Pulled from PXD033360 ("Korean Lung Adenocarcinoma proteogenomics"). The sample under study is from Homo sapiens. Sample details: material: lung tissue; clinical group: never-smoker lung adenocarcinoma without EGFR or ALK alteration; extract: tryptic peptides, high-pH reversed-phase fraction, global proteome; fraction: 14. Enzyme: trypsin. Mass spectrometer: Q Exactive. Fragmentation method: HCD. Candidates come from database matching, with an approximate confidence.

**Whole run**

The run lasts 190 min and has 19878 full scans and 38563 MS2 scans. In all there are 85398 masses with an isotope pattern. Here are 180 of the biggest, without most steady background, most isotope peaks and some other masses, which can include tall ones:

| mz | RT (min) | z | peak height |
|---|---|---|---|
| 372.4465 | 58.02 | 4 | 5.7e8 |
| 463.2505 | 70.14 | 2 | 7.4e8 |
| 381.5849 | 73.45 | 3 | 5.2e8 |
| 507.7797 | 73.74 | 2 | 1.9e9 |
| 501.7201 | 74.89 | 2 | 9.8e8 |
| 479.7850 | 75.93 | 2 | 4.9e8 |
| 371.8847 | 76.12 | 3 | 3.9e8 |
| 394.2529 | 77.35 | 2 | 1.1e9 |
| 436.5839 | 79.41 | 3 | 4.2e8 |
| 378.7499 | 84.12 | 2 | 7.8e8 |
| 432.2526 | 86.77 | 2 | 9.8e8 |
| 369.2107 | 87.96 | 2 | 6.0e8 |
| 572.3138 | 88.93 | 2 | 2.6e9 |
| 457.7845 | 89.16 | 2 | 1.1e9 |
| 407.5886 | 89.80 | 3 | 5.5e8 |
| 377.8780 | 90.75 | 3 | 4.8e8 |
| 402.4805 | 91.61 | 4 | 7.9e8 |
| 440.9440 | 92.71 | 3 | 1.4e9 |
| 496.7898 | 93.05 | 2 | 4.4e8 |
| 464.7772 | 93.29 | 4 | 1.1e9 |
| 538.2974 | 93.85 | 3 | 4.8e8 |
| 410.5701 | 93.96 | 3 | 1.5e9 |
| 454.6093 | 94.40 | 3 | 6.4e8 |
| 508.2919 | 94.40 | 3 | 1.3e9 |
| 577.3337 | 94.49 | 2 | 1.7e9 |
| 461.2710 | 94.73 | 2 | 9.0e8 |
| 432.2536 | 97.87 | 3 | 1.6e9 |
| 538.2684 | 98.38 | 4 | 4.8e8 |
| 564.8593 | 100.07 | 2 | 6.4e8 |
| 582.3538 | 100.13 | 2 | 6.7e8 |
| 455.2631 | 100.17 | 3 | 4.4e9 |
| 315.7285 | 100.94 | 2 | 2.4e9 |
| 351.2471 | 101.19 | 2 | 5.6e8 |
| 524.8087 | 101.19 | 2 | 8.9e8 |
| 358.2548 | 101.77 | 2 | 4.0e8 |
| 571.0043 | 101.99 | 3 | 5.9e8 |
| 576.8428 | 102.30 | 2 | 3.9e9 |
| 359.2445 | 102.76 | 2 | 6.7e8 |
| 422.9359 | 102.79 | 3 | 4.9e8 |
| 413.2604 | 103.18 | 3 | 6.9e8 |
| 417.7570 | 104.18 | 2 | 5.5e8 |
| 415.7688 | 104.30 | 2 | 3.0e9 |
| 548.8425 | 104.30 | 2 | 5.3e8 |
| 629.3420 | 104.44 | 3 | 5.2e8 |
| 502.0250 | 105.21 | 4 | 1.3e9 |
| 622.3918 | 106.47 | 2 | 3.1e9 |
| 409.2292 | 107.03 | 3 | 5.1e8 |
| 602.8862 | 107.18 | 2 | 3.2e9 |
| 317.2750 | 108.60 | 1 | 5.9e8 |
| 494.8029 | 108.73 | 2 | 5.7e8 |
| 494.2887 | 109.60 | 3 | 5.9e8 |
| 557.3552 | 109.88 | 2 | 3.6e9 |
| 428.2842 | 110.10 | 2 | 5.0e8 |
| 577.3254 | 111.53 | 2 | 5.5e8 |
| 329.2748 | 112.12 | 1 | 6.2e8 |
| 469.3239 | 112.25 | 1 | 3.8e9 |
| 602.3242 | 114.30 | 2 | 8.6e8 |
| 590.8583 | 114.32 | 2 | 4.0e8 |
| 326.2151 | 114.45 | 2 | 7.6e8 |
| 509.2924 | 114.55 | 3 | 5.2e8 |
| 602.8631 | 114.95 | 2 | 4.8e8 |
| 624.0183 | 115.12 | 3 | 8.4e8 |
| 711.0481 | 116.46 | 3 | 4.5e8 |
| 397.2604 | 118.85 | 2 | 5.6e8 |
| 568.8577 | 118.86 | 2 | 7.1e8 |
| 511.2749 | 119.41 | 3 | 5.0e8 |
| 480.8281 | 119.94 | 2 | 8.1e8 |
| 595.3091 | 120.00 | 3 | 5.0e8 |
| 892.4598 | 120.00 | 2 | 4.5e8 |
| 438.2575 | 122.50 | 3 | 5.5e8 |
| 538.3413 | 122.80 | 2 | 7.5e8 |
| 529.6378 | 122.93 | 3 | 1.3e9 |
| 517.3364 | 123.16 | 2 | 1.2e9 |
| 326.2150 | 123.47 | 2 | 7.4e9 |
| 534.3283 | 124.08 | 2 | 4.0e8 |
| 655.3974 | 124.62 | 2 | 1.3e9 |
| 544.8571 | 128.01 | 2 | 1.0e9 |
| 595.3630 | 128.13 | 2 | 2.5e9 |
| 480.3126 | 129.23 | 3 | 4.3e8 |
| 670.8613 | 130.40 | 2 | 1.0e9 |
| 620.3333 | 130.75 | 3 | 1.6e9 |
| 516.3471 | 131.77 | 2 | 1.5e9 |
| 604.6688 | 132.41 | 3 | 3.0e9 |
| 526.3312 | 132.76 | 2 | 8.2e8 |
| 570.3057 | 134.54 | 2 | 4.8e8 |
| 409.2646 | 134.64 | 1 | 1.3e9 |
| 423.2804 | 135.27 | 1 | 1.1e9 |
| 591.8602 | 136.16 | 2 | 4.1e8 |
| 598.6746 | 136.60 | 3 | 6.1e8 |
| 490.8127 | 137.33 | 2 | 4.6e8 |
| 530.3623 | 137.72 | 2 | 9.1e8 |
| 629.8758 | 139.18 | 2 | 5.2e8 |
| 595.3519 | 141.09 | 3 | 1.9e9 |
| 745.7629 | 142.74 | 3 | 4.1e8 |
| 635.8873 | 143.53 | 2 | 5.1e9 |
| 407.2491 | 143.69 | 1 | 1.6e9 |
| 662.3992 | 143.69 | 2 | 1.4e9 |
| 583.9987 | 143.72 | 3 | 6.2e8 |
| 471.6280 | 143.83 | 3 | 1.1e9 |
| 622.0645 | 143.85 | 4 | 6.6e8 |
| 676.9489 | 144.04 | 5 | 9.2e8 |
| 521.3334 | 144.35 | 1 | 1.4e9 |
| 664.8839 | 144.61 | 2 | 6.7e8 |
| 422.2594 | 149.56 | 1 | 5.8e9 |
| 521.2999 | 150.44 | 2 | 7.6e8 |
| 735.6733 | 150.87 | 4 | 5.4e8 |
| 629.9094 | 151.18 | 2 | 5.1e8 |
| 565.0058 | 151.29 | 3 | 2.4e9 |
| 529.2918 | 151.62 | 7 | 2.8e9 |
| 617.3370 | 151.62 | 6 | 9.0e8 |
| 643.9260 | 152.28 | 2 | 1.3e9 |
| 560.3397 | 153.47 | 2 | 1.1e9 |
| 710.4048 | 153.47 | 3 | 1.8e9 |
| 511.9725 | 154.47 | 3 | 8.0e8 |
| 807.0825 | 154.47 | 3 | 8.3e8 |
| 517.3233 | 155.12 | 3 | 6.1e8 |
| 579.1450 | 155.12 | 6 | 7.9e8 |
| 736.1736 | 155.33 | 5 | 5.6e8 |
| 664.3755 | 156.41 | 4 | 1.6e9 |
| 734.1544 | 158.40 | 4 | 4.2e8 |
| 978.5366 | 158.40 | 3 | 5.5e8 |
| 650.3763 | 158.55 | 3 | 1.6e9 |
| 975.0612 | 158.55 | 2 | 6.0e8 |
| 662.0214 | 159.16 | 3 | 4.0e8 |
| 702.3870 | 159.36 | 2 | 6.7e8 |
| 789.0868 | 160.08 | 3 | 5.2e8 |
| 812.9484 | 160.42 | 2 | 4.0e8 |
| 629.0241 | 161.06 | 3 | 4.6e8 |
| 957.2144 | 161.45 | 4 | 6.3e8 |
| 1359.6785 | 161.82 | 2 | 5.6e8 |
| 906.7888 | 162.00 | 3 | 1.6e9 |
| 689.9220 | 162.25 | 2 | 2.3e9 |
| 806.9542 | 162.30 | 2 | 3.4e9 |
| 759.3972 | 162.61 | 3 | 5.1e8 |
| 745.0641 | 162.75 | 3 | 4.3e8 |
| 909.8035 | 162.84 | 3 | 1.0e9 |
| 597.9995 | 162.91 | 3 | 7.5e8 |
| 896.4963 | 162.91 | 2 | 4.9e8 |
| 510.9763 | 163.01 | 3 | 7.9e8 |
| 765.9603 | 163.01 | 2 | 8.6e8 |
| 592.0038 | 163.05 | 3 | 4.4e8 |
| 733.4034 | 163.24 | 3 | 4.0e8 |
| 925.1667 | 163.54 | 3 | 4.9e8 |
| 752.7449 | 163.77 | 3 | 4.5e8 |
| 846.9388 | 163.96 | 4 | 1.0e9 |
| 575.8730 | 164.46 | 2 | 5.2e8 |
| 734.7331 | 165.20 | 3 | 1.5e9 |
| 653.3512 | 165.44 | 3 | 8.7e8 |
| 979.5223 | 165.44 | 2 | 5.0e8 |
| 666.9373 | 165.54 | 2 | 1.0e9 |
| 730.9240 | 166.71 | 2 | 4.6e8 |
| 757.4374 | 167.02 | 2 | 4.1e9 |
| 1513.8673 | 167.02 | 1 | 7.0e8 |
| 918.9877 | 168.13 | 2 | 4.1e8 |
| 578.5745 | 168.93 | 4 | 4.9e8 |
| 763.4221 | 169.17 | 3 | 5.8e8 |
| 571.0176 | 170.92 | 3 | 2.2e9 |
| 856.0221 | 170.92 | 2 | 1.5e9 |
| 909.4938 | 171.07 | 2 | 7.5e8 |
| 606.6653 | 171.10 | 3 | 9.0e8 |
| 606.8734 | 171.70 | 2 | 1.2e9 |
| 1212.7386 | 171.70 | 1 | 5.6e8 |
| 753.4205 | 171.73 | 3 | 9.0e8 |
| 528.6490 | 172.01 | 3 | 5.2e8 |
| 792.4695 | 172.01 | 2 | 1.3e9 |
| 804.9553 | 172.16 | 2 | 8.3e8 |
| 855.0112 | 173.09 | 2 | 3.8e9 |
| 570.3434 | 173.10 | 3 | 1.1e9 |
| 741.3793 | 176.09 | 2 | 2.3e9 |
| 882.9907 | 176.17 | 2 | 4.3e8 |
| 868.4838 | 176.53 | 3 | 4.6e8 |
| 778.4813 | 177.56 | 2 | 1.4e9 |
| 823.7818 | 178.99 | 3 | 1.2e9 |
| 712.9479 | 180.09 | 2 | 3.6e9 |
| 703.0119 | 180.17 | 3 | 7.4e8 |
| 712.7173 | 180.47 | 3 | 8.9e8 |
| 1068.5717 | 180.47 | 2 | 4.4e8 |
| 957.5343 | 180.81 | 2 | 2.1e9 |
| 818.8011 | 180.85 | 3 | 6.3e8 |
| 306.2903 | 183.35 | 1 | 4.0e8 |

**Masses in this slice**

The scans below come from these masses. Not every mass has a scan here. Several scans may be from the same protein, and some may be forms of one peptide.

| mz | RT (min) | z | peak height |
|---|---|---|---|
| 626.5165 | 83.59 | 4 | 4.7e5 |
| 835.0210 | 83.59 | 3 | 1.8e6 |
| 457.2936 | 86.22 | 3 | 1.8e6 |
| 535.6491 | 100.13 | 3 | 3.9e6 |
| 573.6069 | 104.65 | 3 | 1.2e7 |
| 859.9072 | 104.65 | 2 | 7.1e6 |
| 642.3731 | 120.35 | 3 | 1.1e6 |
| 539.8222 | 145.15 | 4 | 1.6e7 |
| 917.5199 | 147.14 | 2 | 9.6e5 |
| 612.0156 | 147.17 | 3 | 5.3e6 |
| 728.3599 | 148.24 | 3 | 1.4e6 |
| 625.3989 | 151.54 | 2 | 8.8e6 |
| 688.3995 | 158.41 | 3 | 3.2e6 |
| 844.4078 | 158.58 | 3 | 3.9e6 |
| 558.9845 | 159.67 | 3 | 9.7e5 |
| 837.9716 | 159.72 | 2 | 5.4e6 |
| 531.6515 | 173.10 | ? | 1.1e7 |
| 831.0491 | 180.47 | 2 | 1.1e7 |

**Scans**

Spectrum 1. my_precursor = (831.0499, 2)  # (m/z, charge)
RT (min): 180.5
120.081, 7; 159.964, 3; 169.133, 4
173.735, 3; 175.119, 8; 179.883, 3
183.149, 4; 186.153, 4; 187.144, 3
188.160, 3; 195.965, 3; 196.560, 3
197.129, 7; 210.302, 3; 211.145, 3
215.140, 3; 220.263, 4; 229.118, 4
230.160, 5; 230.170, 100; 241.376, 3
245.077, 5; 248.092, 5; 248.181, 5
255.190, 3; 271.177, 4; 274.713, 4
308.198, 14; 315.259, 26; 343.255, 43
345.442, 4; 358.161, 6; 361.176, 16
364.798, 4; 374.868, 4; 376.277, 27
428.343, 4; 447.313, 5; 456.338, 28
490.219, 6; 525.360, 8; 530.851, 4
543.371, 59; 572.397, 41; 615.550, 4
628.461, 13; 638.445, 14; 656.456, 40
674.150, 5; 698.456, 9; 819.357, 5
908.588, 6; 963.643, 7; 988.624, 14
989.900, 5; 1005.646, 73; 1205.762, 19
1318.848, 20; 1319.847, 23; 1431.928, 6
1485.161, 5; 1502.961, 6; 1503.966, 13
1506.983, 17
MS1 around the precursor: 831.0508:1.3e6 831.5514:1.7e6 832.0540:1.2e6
Ions assigned: 175.12 y1, 698.46 y6, 908.59 y8, 1005.65 y9, 1205.76 y11, 1318.85 y12, 343.26 b1, 456.34 b2, 543.37 b3, 656.46 b4, 963.64 b7, 271.18 y2-NH3, 988.62 y9-NH3, 525.36 b3-H2O, 638.45 b4-H2O, 315.26 a1, 428.34 a2, 628.46 a4, 169.13 PV-CO internal, 183.15 LP-CO internal, 187.14 IT-CO internal, 197.13 PV internal, 211.15 LP internal, 215.14 IT internal, 308.20 LPP internal, 230.17 whole tag, 1319.85 y12+i
ID: [+229.1629]-LLSLPPLPVITLR (high)

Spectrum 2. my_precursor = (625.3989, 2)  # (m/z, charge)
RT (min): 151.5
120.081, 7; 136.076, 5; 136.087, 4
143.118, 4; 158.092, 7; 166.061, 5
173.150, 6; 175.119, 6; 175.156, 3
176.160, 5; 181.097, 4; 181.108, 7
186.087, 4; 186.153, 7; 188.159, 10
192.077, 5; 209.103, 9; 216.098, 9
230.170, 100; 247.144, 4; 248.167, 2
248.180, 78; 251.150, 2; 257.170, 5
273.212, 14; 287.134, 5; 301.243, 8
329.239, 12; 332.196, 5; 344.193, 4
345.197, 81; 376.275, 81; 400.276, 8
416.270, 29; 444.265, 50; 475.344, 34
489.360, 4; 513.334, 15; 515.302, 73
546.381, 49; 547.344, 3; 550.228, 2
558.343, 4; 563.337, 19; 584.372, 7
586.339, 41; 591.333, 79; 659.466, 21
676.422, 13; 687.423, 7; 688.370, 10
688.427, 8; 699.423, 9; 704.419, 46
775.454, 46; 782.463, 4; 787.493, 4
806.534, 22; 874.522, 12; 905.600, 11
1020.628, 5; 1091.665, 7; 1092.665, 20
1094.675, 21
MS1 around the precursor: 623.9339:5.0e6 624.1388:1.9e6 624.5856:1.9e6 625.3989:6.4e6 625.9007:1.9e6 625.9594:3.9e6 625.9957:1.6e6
Ions assigned: 376.28 y1, 475.34 y2, 546.38 y3, 659.47 y4, 806.53 y5, 905.60 y6, 345.20 b1, 444.27 b2, 591.33 b3, 704.42 b4, 775.45 b5, 874.52 b6, 416.27 a2, 563.34 a3, 676.42 a4, 247.14 VF internal, 332.20 FIA internal, 120.08 imm(F), 230.17 whole tag
ID: [+229.1629]-DVFIAVK[+229.1629] (very high)

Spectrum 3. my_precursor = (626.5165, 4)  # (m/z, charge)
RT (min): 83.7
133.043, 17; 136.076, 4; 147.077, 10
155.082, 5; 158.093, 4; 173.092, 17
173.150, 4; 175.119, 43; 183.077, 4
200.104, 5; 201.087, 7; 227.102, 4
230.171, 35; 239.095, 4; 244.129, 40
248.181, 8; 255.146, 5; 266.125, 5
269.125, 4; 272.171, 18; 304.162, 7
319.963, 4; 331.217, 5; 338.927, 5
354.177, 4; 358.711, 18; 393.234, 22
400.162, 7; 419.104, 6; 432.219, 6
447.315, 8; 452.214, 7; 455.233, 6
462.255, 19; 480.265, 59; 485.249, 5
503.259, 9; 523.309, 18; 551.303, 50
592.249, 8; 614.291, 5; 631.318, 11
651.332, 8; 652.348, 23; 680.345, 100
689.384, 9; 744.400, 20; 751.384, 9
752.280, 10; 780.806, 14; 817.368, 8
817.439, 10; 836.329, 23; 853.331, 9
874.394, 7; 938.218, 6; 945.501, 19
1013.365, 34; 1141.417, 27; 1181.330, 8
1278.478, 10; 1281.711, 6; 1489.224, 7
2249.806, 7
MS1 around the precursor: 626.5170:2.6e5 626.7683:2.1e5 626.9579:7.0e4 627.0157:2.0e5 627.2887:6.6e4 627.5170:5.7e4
Ions assigned: 175.12 y1, 304.16 y2, 432.22 y3, 592.25 y4, 752.28 y5, 853.33 y6, 1013.37 y7, 1141.42 y8, 1278.48 y9, 393.23 b1, 480.27 b2, 551.30 b3, 680.35 b4, 751.38 b5, 158.09 y1-NH3, 462.26 b2-H2O, 523.31 a3, 652.35 a4, 173.09 AE-CO internal, 183.08 AE-H2O internal, 200.10 AQ internal, 201.09 AE internal, 266.13 QH internal, 133.04 imm(C(cam)), 136.08 imm(Y), 230.17 whole tag
ID: [+229.1629]-YSAEAQAM[+15.9949]QHQC[+57.0215]TC[+57.0215]C[+57.0215]QER (very high)

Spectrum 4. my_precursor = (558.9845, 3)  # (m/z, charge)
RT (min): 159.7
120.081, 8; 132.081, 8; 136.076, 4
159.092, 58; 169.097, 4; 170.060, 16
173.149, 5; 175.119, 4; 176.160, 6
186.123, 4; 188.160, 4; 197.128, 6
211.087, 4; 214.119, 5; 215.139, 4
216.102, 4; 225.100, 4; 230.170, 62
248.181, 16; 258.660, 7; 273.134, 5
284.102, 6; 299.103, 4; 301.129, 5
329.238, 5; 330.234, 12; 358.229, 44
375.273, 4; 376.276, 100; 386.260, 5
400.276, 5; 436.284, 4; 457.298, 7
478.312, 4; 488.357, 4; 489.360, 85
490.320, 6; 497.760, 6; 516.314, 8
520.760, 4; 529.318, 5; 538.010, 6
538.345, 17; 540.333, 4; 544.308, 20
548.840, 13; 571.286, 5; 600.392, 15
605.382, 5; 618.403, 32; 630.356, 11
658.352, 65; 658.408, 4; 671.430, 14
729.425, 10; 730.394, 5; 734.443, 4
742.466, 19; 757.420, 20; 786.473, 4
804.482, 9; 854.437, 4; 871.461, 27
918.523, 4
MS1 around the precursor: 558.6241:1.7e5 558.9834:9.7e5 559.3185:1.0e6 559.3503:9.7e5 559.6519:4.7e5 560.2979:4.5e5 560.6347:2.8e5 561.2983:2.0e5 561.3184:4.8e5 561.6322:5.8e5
Ions assigned: 376.28 y1, 489.36 y2, 618.40 y3, 804.48 y4, 918.52 y5, 358.23 b1, 544.31 b2, 658.35 b3, 757.42 b4, 871.46 b5, 600.39 y3-H2O, 786.47 y4-H2O, 854.44 b5-NH3, 330.23 a1, 516.31 a2, 630.36 a3, 729.43 a4, 186.12 NV-CO internal, 214.12 NV internal, 273.13 WN-CO internal, 301.13 WN internal, 159.09 imm(W), 230.17 whole tag
ID: [+229.1629]-QWNVNWEIK[+229.1629] (very high)

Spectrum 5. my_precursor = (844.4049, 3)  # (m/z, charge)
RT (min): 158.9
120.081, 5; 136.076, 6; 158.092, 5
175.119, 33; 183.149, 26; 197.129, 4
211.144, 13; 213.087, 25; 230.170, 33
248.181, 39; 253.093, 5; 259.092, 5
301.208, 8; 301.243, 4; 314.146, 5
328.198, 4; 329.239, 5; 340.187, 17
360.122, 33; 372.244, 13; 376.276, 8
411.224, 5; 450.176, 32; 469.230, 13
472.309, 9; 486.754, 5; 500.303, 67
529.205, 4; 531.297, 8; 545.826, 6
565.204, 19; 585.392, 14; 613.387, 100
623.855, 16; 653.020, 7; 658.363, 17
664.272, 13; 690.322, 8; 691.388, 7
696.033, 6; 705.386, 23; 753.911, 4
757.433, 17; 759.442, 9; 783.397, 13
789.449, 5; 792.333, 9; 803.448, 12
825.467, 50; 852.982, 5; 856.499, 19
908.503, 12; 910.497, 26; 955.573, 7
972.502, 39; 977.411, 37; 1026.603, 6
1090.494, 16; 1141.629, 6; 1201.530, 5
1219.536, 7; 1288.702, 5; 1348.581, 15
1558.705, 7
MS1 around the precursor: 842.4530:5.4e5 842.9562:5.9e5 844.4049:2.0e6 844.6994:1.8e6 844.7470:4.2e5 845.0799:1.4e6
Ions assigned: 175.12 y1, 450.18 y3, 565.20 y4, 664.27 y5, 792.33 y6, 977.41 y8, 1090.49 y9, 1219.54 y10, 1348.58 y11, 1558.71 y13, 301.21 b1, 372.24 b2, 500.30 b3, 613.39 b4, 825.47 b6, 972.50 b7, 158.09 y1-NH3, 1201.53 y10-H2O, 908.50 b7-CH4SO, 472.31 a3, 585.39 a4, 183.15 LP-CO internal, 211.14 LP internal, 213.09 PD internal, 259.09 EE internal, 314.15 GQQ internal, 340.19 PLE internal, 360.12 PDM[+15.9949] internal, 469.23 PLEE internal, 230.17 whole tag
ID: [+229.1629]-AAQLPDM[+15.9949]PLEELGQQVDC[+57.0215]DR selected as M+1 (high)

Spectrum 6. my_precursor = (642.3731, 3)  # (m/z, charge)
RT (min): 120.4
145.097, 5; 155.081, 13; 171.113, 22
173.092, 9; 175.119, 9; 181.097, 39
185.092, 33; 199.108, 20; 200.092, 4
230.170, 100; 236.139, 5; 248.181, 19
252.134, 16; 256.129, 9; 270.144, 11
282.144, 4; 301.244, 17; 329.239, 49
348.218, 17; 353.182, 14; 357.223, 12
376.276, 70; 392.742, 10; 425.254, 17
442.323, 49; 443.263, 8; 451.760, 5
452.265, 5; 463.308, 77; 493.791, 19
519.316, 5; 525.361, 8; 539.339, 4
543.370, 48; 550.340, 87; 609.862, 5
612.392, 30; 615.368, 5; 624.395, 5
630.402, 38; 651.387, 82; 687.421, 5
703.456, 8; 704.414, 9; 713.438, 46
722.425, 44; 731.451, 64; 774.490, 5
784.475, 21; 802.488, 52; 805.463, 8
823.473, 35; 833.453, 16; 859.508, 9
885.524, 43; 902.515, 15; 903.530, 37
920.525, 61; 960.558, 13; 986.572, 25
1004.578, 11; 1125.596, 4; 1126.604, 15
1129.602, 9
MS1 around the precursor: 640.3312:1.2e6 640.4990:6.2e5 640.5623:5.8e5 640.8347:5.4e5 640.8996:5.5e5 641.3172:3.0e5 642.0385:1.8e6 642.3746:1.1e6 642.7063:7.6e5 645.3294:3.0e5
Ions assigned: 376.28 y1, 463.31 y2, 550.34 y3, 651.39 y4, 722.43 y5, 823.47 y6, 920.53 y7, 329.24 b1, 442.32 b2, 543.37 b3, 630.40 b4, 731.45 b5, 802.49 b6, 903.53 b7, 1004.58 b8, 704.41 y5-H2O, 805.46 y6-H2O, 902.52 y7-H2O, 451.76 y7-H2O^2, 525.36 b3-H2O, 612.39 b4-H2O, 713.44 b5-H2O, 784.48 b6-H2O, 885.52 b7-H2O, 986.57 b8-H2O, 301.24 a1, 703.46 a5, 774.49 a6, 145.10 TA-CO internal, 155.08 TA-H2O internal, 171.11 TP-CO internal, 173.09 TA internal, 181.10 TP-H2O internal, 199.11 TP internal, 252.13 PTA-H2O internal, 270.14 PTA internal, 230.17 whole tag, 452.27 y7-H2O^2+i
ID: [+229.1629]-VLTSTATTPTATSSK[+229.1629] selected as M+1 (very high)

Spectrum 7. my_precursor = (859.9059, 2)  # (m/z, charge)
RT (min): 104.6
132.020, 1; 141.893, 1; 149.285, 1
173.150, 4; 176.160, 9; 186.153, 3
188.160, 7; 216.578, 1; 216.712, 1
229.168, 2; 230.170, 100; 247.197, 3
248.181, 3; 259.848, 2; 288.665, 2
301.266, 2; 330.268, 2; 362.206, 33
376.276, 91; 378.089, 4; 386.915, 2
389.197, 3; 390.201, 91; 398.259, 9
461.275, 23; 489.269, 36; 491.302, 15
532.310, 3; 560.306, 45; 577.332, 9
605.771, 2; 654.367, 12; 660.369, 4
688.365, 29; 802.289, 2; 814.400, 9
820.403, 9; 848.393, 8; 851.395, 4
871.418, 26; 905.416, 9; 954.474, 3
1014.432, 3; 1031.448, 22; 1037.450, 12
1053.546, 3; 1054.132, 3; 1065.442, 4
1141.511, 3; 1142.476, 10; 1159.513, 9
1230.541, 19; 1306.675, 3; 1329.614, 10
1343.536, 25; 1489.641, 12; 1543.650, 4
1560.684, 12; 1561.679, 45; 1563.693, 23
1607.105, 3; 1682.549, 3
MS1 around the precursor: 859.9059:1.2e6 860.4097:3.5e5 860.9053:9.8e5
Ions assigned: 376.28 y1, 491.30 y2, 654.37 y3, 814.40 y4, 871.42 y5, 1031.45 y6, 1159.51 y7, 1230.54 y8, 1329.61 y9, 390.20 b1, 489.27 b2, 560.31 b3, 688.37 b4, 848.39 b5, 905.42 b6, 1065.44 b7, 1343.54 b9, 1142.48 y7-NH3, 362.21 a1, 461.28 a2, 532.31 a3, 660.37 a4, 820.40 a5, 1037.45 a7, 851.40 parent-NH3^2, 378.09 C[+57.0215]GC[+57.0215] internal, 230.17 whole tag
ID: [+229.1629]-C[+57.0215]VAQC[+57.0215]GC[+57.0215]YDK[+229.1629] (very high)

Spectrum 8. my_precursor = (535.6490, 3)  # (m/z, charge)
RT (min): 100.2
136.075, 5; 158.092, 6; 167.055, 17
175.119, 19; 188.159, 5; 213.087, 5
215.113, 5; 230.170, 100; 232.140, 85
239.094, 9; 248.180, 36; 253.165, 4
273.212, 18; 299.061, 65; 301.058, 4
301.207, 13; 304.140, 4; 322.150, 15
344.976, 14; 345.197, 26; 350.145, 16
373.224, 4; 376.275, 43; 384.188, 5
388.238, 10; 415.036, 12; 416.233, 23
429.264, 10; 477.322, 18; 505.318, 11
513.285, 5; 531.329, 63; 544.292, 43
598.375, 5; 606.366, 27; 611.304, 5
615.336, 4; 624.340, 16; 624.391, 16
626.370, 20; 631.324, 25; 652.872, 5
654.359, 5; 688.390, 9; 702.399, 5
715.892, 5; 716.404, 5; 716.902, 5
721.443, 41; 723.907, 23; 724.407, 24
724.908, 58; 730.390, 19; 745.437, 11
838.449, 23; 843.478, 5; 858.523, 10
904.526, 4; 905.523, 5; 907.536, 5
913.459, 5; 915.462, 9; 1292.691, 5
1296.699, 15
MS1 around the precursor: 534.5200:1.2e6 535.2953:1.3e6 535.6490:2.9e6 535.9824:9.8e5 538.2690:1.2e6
Ions assigned: 376.28 y1, 505.32 y2, 253.17 y2^2, 606.37 y3, 531.33 y7^2, 652.87 y9^2, 301.21 b1, 429.26 b2, 544.29 b3, 631.32 b4, 730.39 b5, 843.48 b6, 615.34 b9^2, 745.44 y4-NH3, 373.22 y4-NH3^2, 858.52 y5-NH3, 273.21 a1, 702.40 a5, 230.17 whole tag
ID: [+229.1629]-AQDSVLRTEK[+229.1629] (very high)

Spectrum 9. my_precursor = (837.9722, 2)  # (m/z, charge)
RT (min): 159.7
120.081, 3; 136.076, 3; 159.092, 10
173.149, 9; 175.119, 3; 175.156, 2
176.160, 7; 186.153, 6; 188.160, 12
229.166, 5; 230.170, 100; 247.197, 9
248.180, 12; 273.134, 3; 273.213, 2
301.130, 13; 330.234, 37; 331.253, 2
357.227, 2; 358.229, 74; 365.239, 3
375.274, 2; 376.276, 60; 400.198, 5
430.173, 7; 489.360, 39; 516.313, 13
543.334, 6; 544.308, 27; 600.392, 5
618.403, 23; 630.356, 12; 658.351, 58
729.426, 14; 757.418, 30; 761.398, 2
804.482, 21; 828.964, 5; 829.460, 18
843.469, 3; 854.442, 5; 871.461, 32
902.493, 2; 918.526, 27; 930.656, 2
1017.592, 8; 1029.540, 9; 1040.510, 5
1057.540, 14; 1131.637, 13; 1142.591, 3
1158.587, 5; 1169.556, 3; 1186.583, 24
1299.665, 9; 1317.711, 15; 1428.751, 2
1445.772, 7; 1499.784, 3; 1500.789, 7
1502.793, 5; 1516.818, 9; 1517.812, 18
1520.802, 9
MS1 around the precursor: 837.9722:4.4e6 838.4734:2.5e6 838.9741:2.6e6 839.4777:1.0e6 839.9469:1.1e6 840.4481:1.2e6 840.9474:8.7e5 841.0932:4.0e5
Same neutral mass as scan 4, at another charge and at about the same time. Shared peaks include scan 4's b3, b4, b5, y1, y2, y3, y4 and y5.
Ions assigned: 376.28 y1, 489.36 y2, 618.40 y3, 804.48 y4, 918.53 y5, 1017.59 y6, 1131.64 y7, 1317.71 y8, 358.23 b1, 544.31 b2, 658.35 b3, 757.42 b4, 871.46 b5, 1057.54 b6, 1186.58 b7, 1299.67 b8, 600.39 y3-H2O, 854.44 b5-NH3, 1040.51 b6-NH3, 1169.56 b7-NH3, 330.23 a1, 516.31 a2, 630.36 a3, 729.43 a4, 843.47 a5, 1029.54 a6, 1158.59 a7, 828.96 parent-H2O^2, 829.46 parent-NH3^2, 273.13 WN-CO internal, 301.13 WN internal, 400.20 WNV internal, 430.17 NWE internal, 159.09 imm(W), 230.17 whole tag
ID: [+229.1629]-QWNVNWEIK[+229.1629] (very high)

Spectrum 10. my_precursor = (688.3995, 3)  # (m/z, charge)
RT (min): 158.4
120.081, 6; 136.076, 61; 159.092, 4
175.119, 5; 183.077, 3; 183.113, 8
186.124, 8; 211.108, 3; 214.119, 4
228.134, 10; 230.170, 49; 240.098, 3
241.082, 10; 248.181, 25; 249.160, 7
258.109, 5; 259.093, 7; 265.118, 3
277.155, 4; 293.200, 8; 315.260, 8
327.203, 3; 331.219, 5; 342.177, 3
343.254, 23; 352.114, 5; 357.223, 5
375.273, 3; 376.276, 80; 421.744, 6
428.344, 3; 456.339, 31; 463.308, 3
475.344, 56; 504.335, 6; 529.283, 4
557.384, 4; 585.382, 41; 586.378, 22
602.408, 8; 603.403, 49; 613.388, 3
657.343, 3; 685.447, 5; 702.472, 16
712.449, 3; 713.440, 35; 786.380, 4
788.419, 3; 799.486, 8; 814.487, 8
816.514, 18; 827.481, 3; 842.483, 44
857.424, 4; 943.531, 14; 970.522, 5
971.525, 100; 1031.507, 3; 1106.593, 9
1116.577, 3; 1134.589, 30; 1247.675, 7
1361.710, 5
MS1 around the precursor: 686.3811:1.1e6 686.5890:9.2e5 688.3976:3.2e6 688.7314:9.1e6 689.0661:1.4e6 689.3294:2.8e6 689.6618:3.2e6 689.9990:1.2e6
Ions assigned: 376.28 y1, 475.34 y2, 603.40 y3, 702.47 y4, 816.51 y5, 343.25 b1, 456.34 b2, 585.38 b3, 713.44 b4, 842.48 b5, 971.53 b6, 1134.59 b7, 1247.68 b8, 1361.71 b9, 586.38 y3-NH3, 685.45 y4-NH3, 799.49 y5-NH3, 1116.58 b7-H2O, 315.26 a1, 428.34 a2, 557.38 a3, 814.49 a5, 943.53 a6, 1106.59 a7, 186.12 NV-CO internal, 214.12 NV internal, 228.13 LN internal, 240.10 EQ-H2O internal, 241.08 EE-H2O internal, 249.16 YL-CO internal, 258.11 EQ internal, 259.09 EE internal, 277.16 YL internal, 327.20 LNV internal, 342.18 NVQ internal, 136.08 imm(Y), 230.17 whole tag
ID: [+229.1629]-LIEQEEYLNVQVK[+229.1629] (very high)

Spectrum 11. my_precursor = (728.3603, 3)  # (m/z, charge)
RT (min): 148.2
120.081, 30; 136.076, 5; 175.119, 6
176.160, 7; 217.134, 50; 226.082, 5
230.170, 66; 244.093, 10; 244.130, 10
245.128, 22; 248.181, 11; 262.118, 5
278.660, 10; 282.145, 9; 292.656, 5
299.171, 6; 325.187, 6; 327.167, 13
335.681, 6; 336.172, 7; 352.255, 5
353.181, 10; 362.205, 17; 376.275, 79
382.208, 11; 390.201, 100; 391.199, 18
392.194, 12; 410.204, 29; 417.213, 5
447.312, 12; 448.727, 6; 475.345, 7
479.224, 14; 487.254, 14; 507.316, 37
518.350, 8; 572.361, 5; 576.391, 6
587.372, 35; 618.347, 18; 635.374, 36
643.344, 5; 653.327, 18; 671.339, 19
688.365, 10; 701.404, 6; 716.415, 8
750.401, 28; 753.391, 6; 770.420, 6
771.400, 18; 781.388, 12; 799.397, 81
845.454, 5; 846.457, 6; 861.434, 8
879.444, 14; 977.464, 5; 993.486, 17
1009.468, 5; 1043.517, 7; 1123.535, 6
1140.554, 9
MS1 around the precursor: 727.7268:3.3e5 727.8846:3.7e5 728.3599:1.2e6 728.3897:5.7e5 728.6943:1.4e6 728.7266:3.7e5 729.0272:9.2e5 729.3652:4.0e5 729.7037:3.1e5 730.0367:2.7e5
Ions assigned: 376.28 y1, 507.32 y2, 635.37 y3, 750.40 y4, 879.44 y5, 993.49 y6, 1140.55 y7, 390.20 b1, 487.25 b2, 671.34 b4, 799.40 b5, 1043.52 b7, 618.35 y3-NH3, 861.43 y5-H2O, 1123.54 y7-NH3, 653.33 b4-H2O, 781.39 b5-H2O, 362.21 a1, 643.34 a4, 771.40 a5, 217.13 PF-CO internal, 226.08 NE-H2O internal, 244.09 NE internal, 245.13 PF internal, 262.12 FN internal, 282.15 PPS internal, 392.19 PFF internal, 410.20 PPSQ internal, 120.08 imm(F), 230.17 whole tag
ID: [+229.1629]-C[+57.0215]PPSQPFFNEDQMK[+229.1629] (very high)

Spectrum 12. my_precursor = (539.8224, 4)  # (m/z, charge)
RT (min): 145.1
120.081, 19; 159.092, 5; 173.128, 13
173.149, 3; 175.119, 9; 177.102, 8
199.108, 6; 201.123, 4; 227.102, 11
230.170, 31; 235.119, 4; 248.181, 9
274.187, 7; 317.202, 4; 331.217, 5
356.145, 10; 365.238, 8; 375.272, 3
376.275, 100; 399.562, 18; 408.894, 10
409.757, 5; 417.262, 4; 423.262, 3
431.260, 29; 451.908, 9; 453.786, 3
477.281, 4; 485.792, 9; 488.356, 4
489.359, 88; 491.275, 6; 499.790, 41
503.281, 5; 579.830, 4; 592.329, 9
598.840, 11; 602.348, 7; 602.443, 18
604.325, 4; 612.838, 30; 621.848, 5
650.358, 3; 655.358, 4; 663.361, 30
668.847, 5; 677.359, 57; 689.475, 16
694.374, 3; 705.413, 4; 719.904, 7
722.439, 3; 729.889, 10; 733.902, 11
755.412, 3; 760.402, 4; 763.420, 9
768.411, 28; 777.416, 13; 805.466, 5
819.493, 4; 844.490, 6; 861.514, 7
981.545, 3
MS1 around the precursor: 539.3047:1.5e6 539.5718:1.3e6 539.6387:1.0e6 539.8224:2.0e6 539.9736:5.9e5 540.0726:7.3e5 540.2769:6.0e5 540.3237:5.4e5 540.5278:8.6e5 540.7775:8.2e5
Ions assigned: 376.28 y1, 489.36 y2, 602.44 y3, 689.48 y4, 331.22 b1, 592.33 b3, 705.41 b4, 861.51 b5, 431.26 b5^2, 499.79 b6^2, 612.84 b8^2, 408.89 b8^3, 677.36 b9^2, 451.91 b9^3, 733.90 b10^2, 777.42 b11^2, 844.49 b5-NH3, 981.55 b6-NH3, 491.28 b6-NH3^2, 604.33 b8-NH3^2, 668.85 b9-NH3^2, 768.41 b11-H2O^2, 173.13 LS-CO internal, 199.11 PE-CO internal, 201.12 LS internal, 227.10 PE internal, 235.12 HP internal, 356.15 PEE internal, 120.08 imm(F), 230.17 whole tag
ID: [+229.1629]-TFNIRHPEELSLLK[+229.1629] selected as M+1 (very high)

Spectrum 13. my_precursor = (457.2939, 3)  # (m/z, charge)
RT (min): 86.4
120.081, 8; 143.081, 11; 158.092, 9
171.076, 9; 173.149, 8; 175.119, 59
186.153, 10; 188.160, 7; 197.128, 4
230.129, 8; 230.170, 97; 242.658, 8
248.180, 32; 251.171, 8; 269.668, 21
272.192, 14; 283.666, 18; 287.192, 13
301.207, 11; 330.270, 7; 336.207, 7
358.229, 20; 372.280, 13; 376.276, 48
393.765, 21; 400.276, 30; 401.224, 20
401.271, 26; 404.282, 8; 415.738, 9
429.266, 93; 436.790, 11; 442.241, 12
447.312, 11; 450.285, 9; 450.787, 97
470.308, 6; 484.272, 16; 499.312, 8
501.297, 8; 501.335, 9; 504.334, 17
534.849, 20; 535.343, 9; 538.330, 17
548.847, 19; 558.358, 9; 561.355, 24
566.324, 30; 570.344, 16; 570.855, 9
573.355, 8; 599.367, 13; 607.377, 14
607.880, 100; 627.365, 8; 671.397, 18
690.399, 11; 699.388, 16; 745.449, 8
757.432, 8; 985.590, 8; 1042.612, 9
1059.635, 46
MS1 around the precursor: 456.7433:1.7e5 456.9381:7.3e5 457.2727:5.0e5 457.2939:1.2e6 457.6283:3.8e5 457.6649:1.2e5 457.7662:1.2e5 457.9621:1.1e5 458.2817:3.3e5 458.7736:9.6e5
Ions assigned: 175.12 y1, 470.31 y4, 301.21 b1, 358.23 b2, 429.27 b3, 393.77 b4^2, 450.79 b5^2, 499.31 b6^2, 548.85 b7^2, 158.09 y1-NH3, 401.27 a3, 230.17 whole tag
ID: [+229.1629]-AGAK[+229.1629]NPVVR (very high)

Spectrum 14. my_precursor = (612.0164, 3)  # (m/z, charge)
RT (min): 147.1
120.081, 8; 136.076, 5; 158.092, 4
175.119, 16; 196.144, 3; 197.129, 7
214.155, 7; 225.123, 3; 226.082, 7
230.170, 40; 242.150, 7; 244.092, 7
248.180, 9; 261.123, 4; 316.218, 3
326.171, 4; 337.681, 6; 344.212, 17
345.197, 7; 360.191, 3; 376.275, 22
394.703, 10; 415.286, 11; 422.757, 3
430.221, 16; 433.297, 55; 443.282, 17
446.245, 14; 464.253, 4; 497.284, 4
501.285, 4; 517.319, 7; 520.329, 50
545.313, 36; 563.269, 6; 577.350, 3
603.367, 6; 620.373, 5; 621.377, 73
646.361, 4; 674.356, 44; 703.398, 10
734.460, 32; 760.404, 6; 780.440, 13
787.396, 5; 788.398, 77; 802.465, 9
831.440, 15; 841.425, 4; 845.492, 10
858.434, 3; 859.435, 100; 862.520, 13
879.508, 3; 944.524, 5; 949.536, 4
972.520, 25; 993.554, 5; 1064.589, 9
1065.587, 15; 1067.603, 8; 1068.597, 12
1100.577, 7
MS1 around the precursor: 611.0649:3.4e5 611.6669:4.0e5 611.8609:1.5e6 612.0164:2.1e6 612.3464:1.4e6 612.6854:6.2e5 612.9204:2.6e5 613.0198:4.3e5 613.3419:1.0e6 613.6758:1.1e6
Ions assigned: 376.28 y1, 433.30 y2, 520.33 y3, 621.38 y4, 734.46 y5, 862.52 y6, 497.28 y12^3, 345.20 b1, 446.25 b2, 545.31 b3, 674.36 b4, 788.40 b5, 859.44 b6, 972.52 b7, 1100.58 b8, 415.29 y2-H2O, 603.37 y4-H2O, 845.49 y6-NH3, 422.76 y6-H2O^2, 841.43 b6-H2O, 517.32 a3, 646.36 a4, 760.40 a5, 831.44 a6, 944.52 a7, 214.16 IQ-CO internal, 226.08 EN-H2O internal, 242.15 IQ internal, 244.09 EN internal, 230.17 whole tag
ID: [+229.1629]-DTVENAIQITSGK[+229.1629] (very high)
Further peaks fit a co-eluting peptide: [+229.1629]-NVPYVFVR, 2+, precursor 611.86. Ions: 175.12 y1, 443.28 b2, 703.40 b4, 780.44 y6, 802.47 b5, 879.51 y7, 949.54 b6

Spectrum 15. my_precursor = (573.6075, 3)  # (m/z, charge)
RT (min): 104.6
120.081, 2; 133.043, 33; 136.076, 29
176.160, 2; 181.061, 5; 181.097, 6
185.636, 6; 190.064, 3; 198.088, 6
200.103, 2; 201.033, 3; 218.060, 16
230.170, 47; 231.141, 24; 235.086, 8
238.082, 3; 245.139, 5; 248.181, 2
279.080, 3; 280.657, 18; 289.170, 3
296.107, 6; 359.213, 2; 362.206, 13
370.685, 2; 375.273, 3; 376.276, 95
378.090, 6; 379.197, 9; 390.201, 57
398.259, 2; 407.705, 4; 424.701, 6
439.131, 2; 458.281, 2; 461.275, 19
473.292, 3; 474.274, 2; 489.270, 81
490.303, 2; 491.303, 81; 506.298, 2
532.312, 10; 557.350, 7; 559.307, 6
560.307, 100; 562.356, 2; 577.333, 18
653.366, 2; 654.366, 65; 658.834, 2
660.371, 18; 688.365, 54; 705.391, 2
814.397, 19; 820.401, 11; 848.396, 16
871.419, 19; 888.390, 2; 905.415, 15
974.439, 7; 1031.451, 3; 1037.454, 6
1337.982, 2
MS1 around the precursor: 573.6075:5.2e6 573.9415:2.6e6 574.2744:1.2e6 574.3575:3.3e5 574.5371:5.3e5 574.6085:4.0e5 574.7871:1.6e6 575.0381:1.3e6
Same neutral mass as scan 7, in a different charge state and at about the same time. Recurring here: that scan's b5, b6, y1, y2, y3, y4, y5 and y6.
Ions assigned: 376.28 y1, 491.30 y2, 654.37 y3, 814.40 y4, 407.71 y4^2, 871.42 y5, 1031.45 y6, 390.20 b1, 489.27 b2, 560.31 b3, 688.37 b4, 848.40 b5, 905.42 b6, 473.29 y2-H2O, 474.27 y2-NH3, 888.39 b6-NH3, 362.21 a1, 461.28 a2, 532.31 a3, 660.37 a4, 820.40 a5, 190.06 C[+57.0215]G-CO internal, 200.10 AQ internal, 218.06 C[+57.0215]G internal, 378.09 C[+57.0215]GC[+57.0215] internal, 439.13 C[+57.0215]YD internal, 133.04 imm(C(cam)), 136.08 imm(Y), 230.17 whole tag
ID: [+229.1629]-C[+57.0215]VAQC[+57.0215]GC[+57.0215]YDK[+229.1629] (very high)

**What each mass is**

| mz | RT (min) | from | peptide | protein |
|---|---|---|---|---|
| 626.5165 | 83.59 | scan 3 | [+229.1629]-YSAEAQAM[+15.9949]QHQC[+57.0215]TC[+57.0215]C[+57.0215]QER | MUC5B |
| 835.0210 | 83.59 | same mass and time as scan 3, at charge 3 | [+229.1629]-YSAEAQAM[+15.9949]QHQC[+57.0215]TC[+57.0215]C[+57.0215]QER | MUC5B |
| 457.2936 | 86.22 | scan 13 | [+229.1629]-AGAK[+229.1629]NPVVR | FAP |
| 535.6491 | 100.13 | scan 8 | [+229.1629]-AQDSVLRTEK[+229.1629] | SMC4 |
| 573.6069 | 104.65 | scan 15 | [+229.1629]-C[+57.0215]VAQC[+57.0215]GC[+57.0215]YDK[+229.1629] | MUC5B |
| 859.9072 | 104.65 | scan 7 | [+229.1629]-C[+57.0215]VAQC[+57.0215]GC[+57.0215]YDK[+229.1629] | MUC5B |
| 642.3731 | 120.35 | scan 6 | [+229.1629]-VLTSTATTPTATSSK[+229.1629] selected as M+1 | MUC5B |
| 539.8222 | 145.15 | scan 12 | [+229.1629]-TFNIRHPEELSLLK[+229.1629] selected as M+1 | FERMT2 |
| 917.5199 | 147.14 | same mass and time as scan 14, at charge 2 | [+229.1629]-DTVENAIQITSGK[+229.1629] | FAP |
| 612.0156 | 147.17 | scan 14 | [+229.1629]-DTVENAIQITSGK[+229.1629] | FAP |
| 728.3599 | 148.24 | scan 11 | [+229.1629]-C[+57.0215]PPSQPFFNEDQMK[+229.1629] | MUC5B |
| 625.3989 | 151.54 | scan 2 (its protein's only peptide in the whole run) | [+229.1629]-DVFIAVK[+229.1629] | LFNG (or a close relative) (rests on one peptide) |
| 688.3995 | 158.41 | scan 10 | [+229.1629]-LIEQEEYLNVQVK[+229.1629] | SMC4 |
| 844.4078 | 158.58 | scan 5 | [+229.1629]-AAQLPDM[+15.9949]PLEELGQQVDC[+57.0215]DR selected as M+1 | MUC5B |
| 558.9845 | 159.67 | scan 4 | [+229.1629]-QWNVNWEIK[+229.1629] | FERMT2 |
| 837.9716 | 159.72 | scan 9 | [+229.1629]-QWNVNWEIK[+229.1629] | FERMT2 |
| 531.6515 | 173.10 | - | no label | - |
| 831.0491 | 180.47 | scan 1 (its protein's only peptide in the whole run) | [+229.1629]-LLSLPPLPVITLR | HPS5 (rests on one peptide) |

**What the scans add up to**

- Scans 3, 5, 6, 7, 11 and 15: 5 peptides of Mucin-5B (MUC5B, Q9HC84). These scans cover residues 1200-1223, 1382-1401, 3024-3038 and 5691-5708 of its 5762 residues.
- Scans 4, 9 and 12: 2 peptides of Fermitin family homolog 2 (FERMT2, Q96AC1). These scans cover residues 129-142 and 614-622 of its 680 residues.
- Scans 8 and 10: 2 peptides of Structural maintenance of chromosomes protein 4 (SMC4, Q9NTJ3). These scans cover residues 828-840 and 937-946 of its 1288 residues.
- Scans 13 and 14: 2 peptides of Prolyl endopeptidase FAP (FAP, Q12884). These scans cover residues 255-263 and 382-394 of its 760 residues.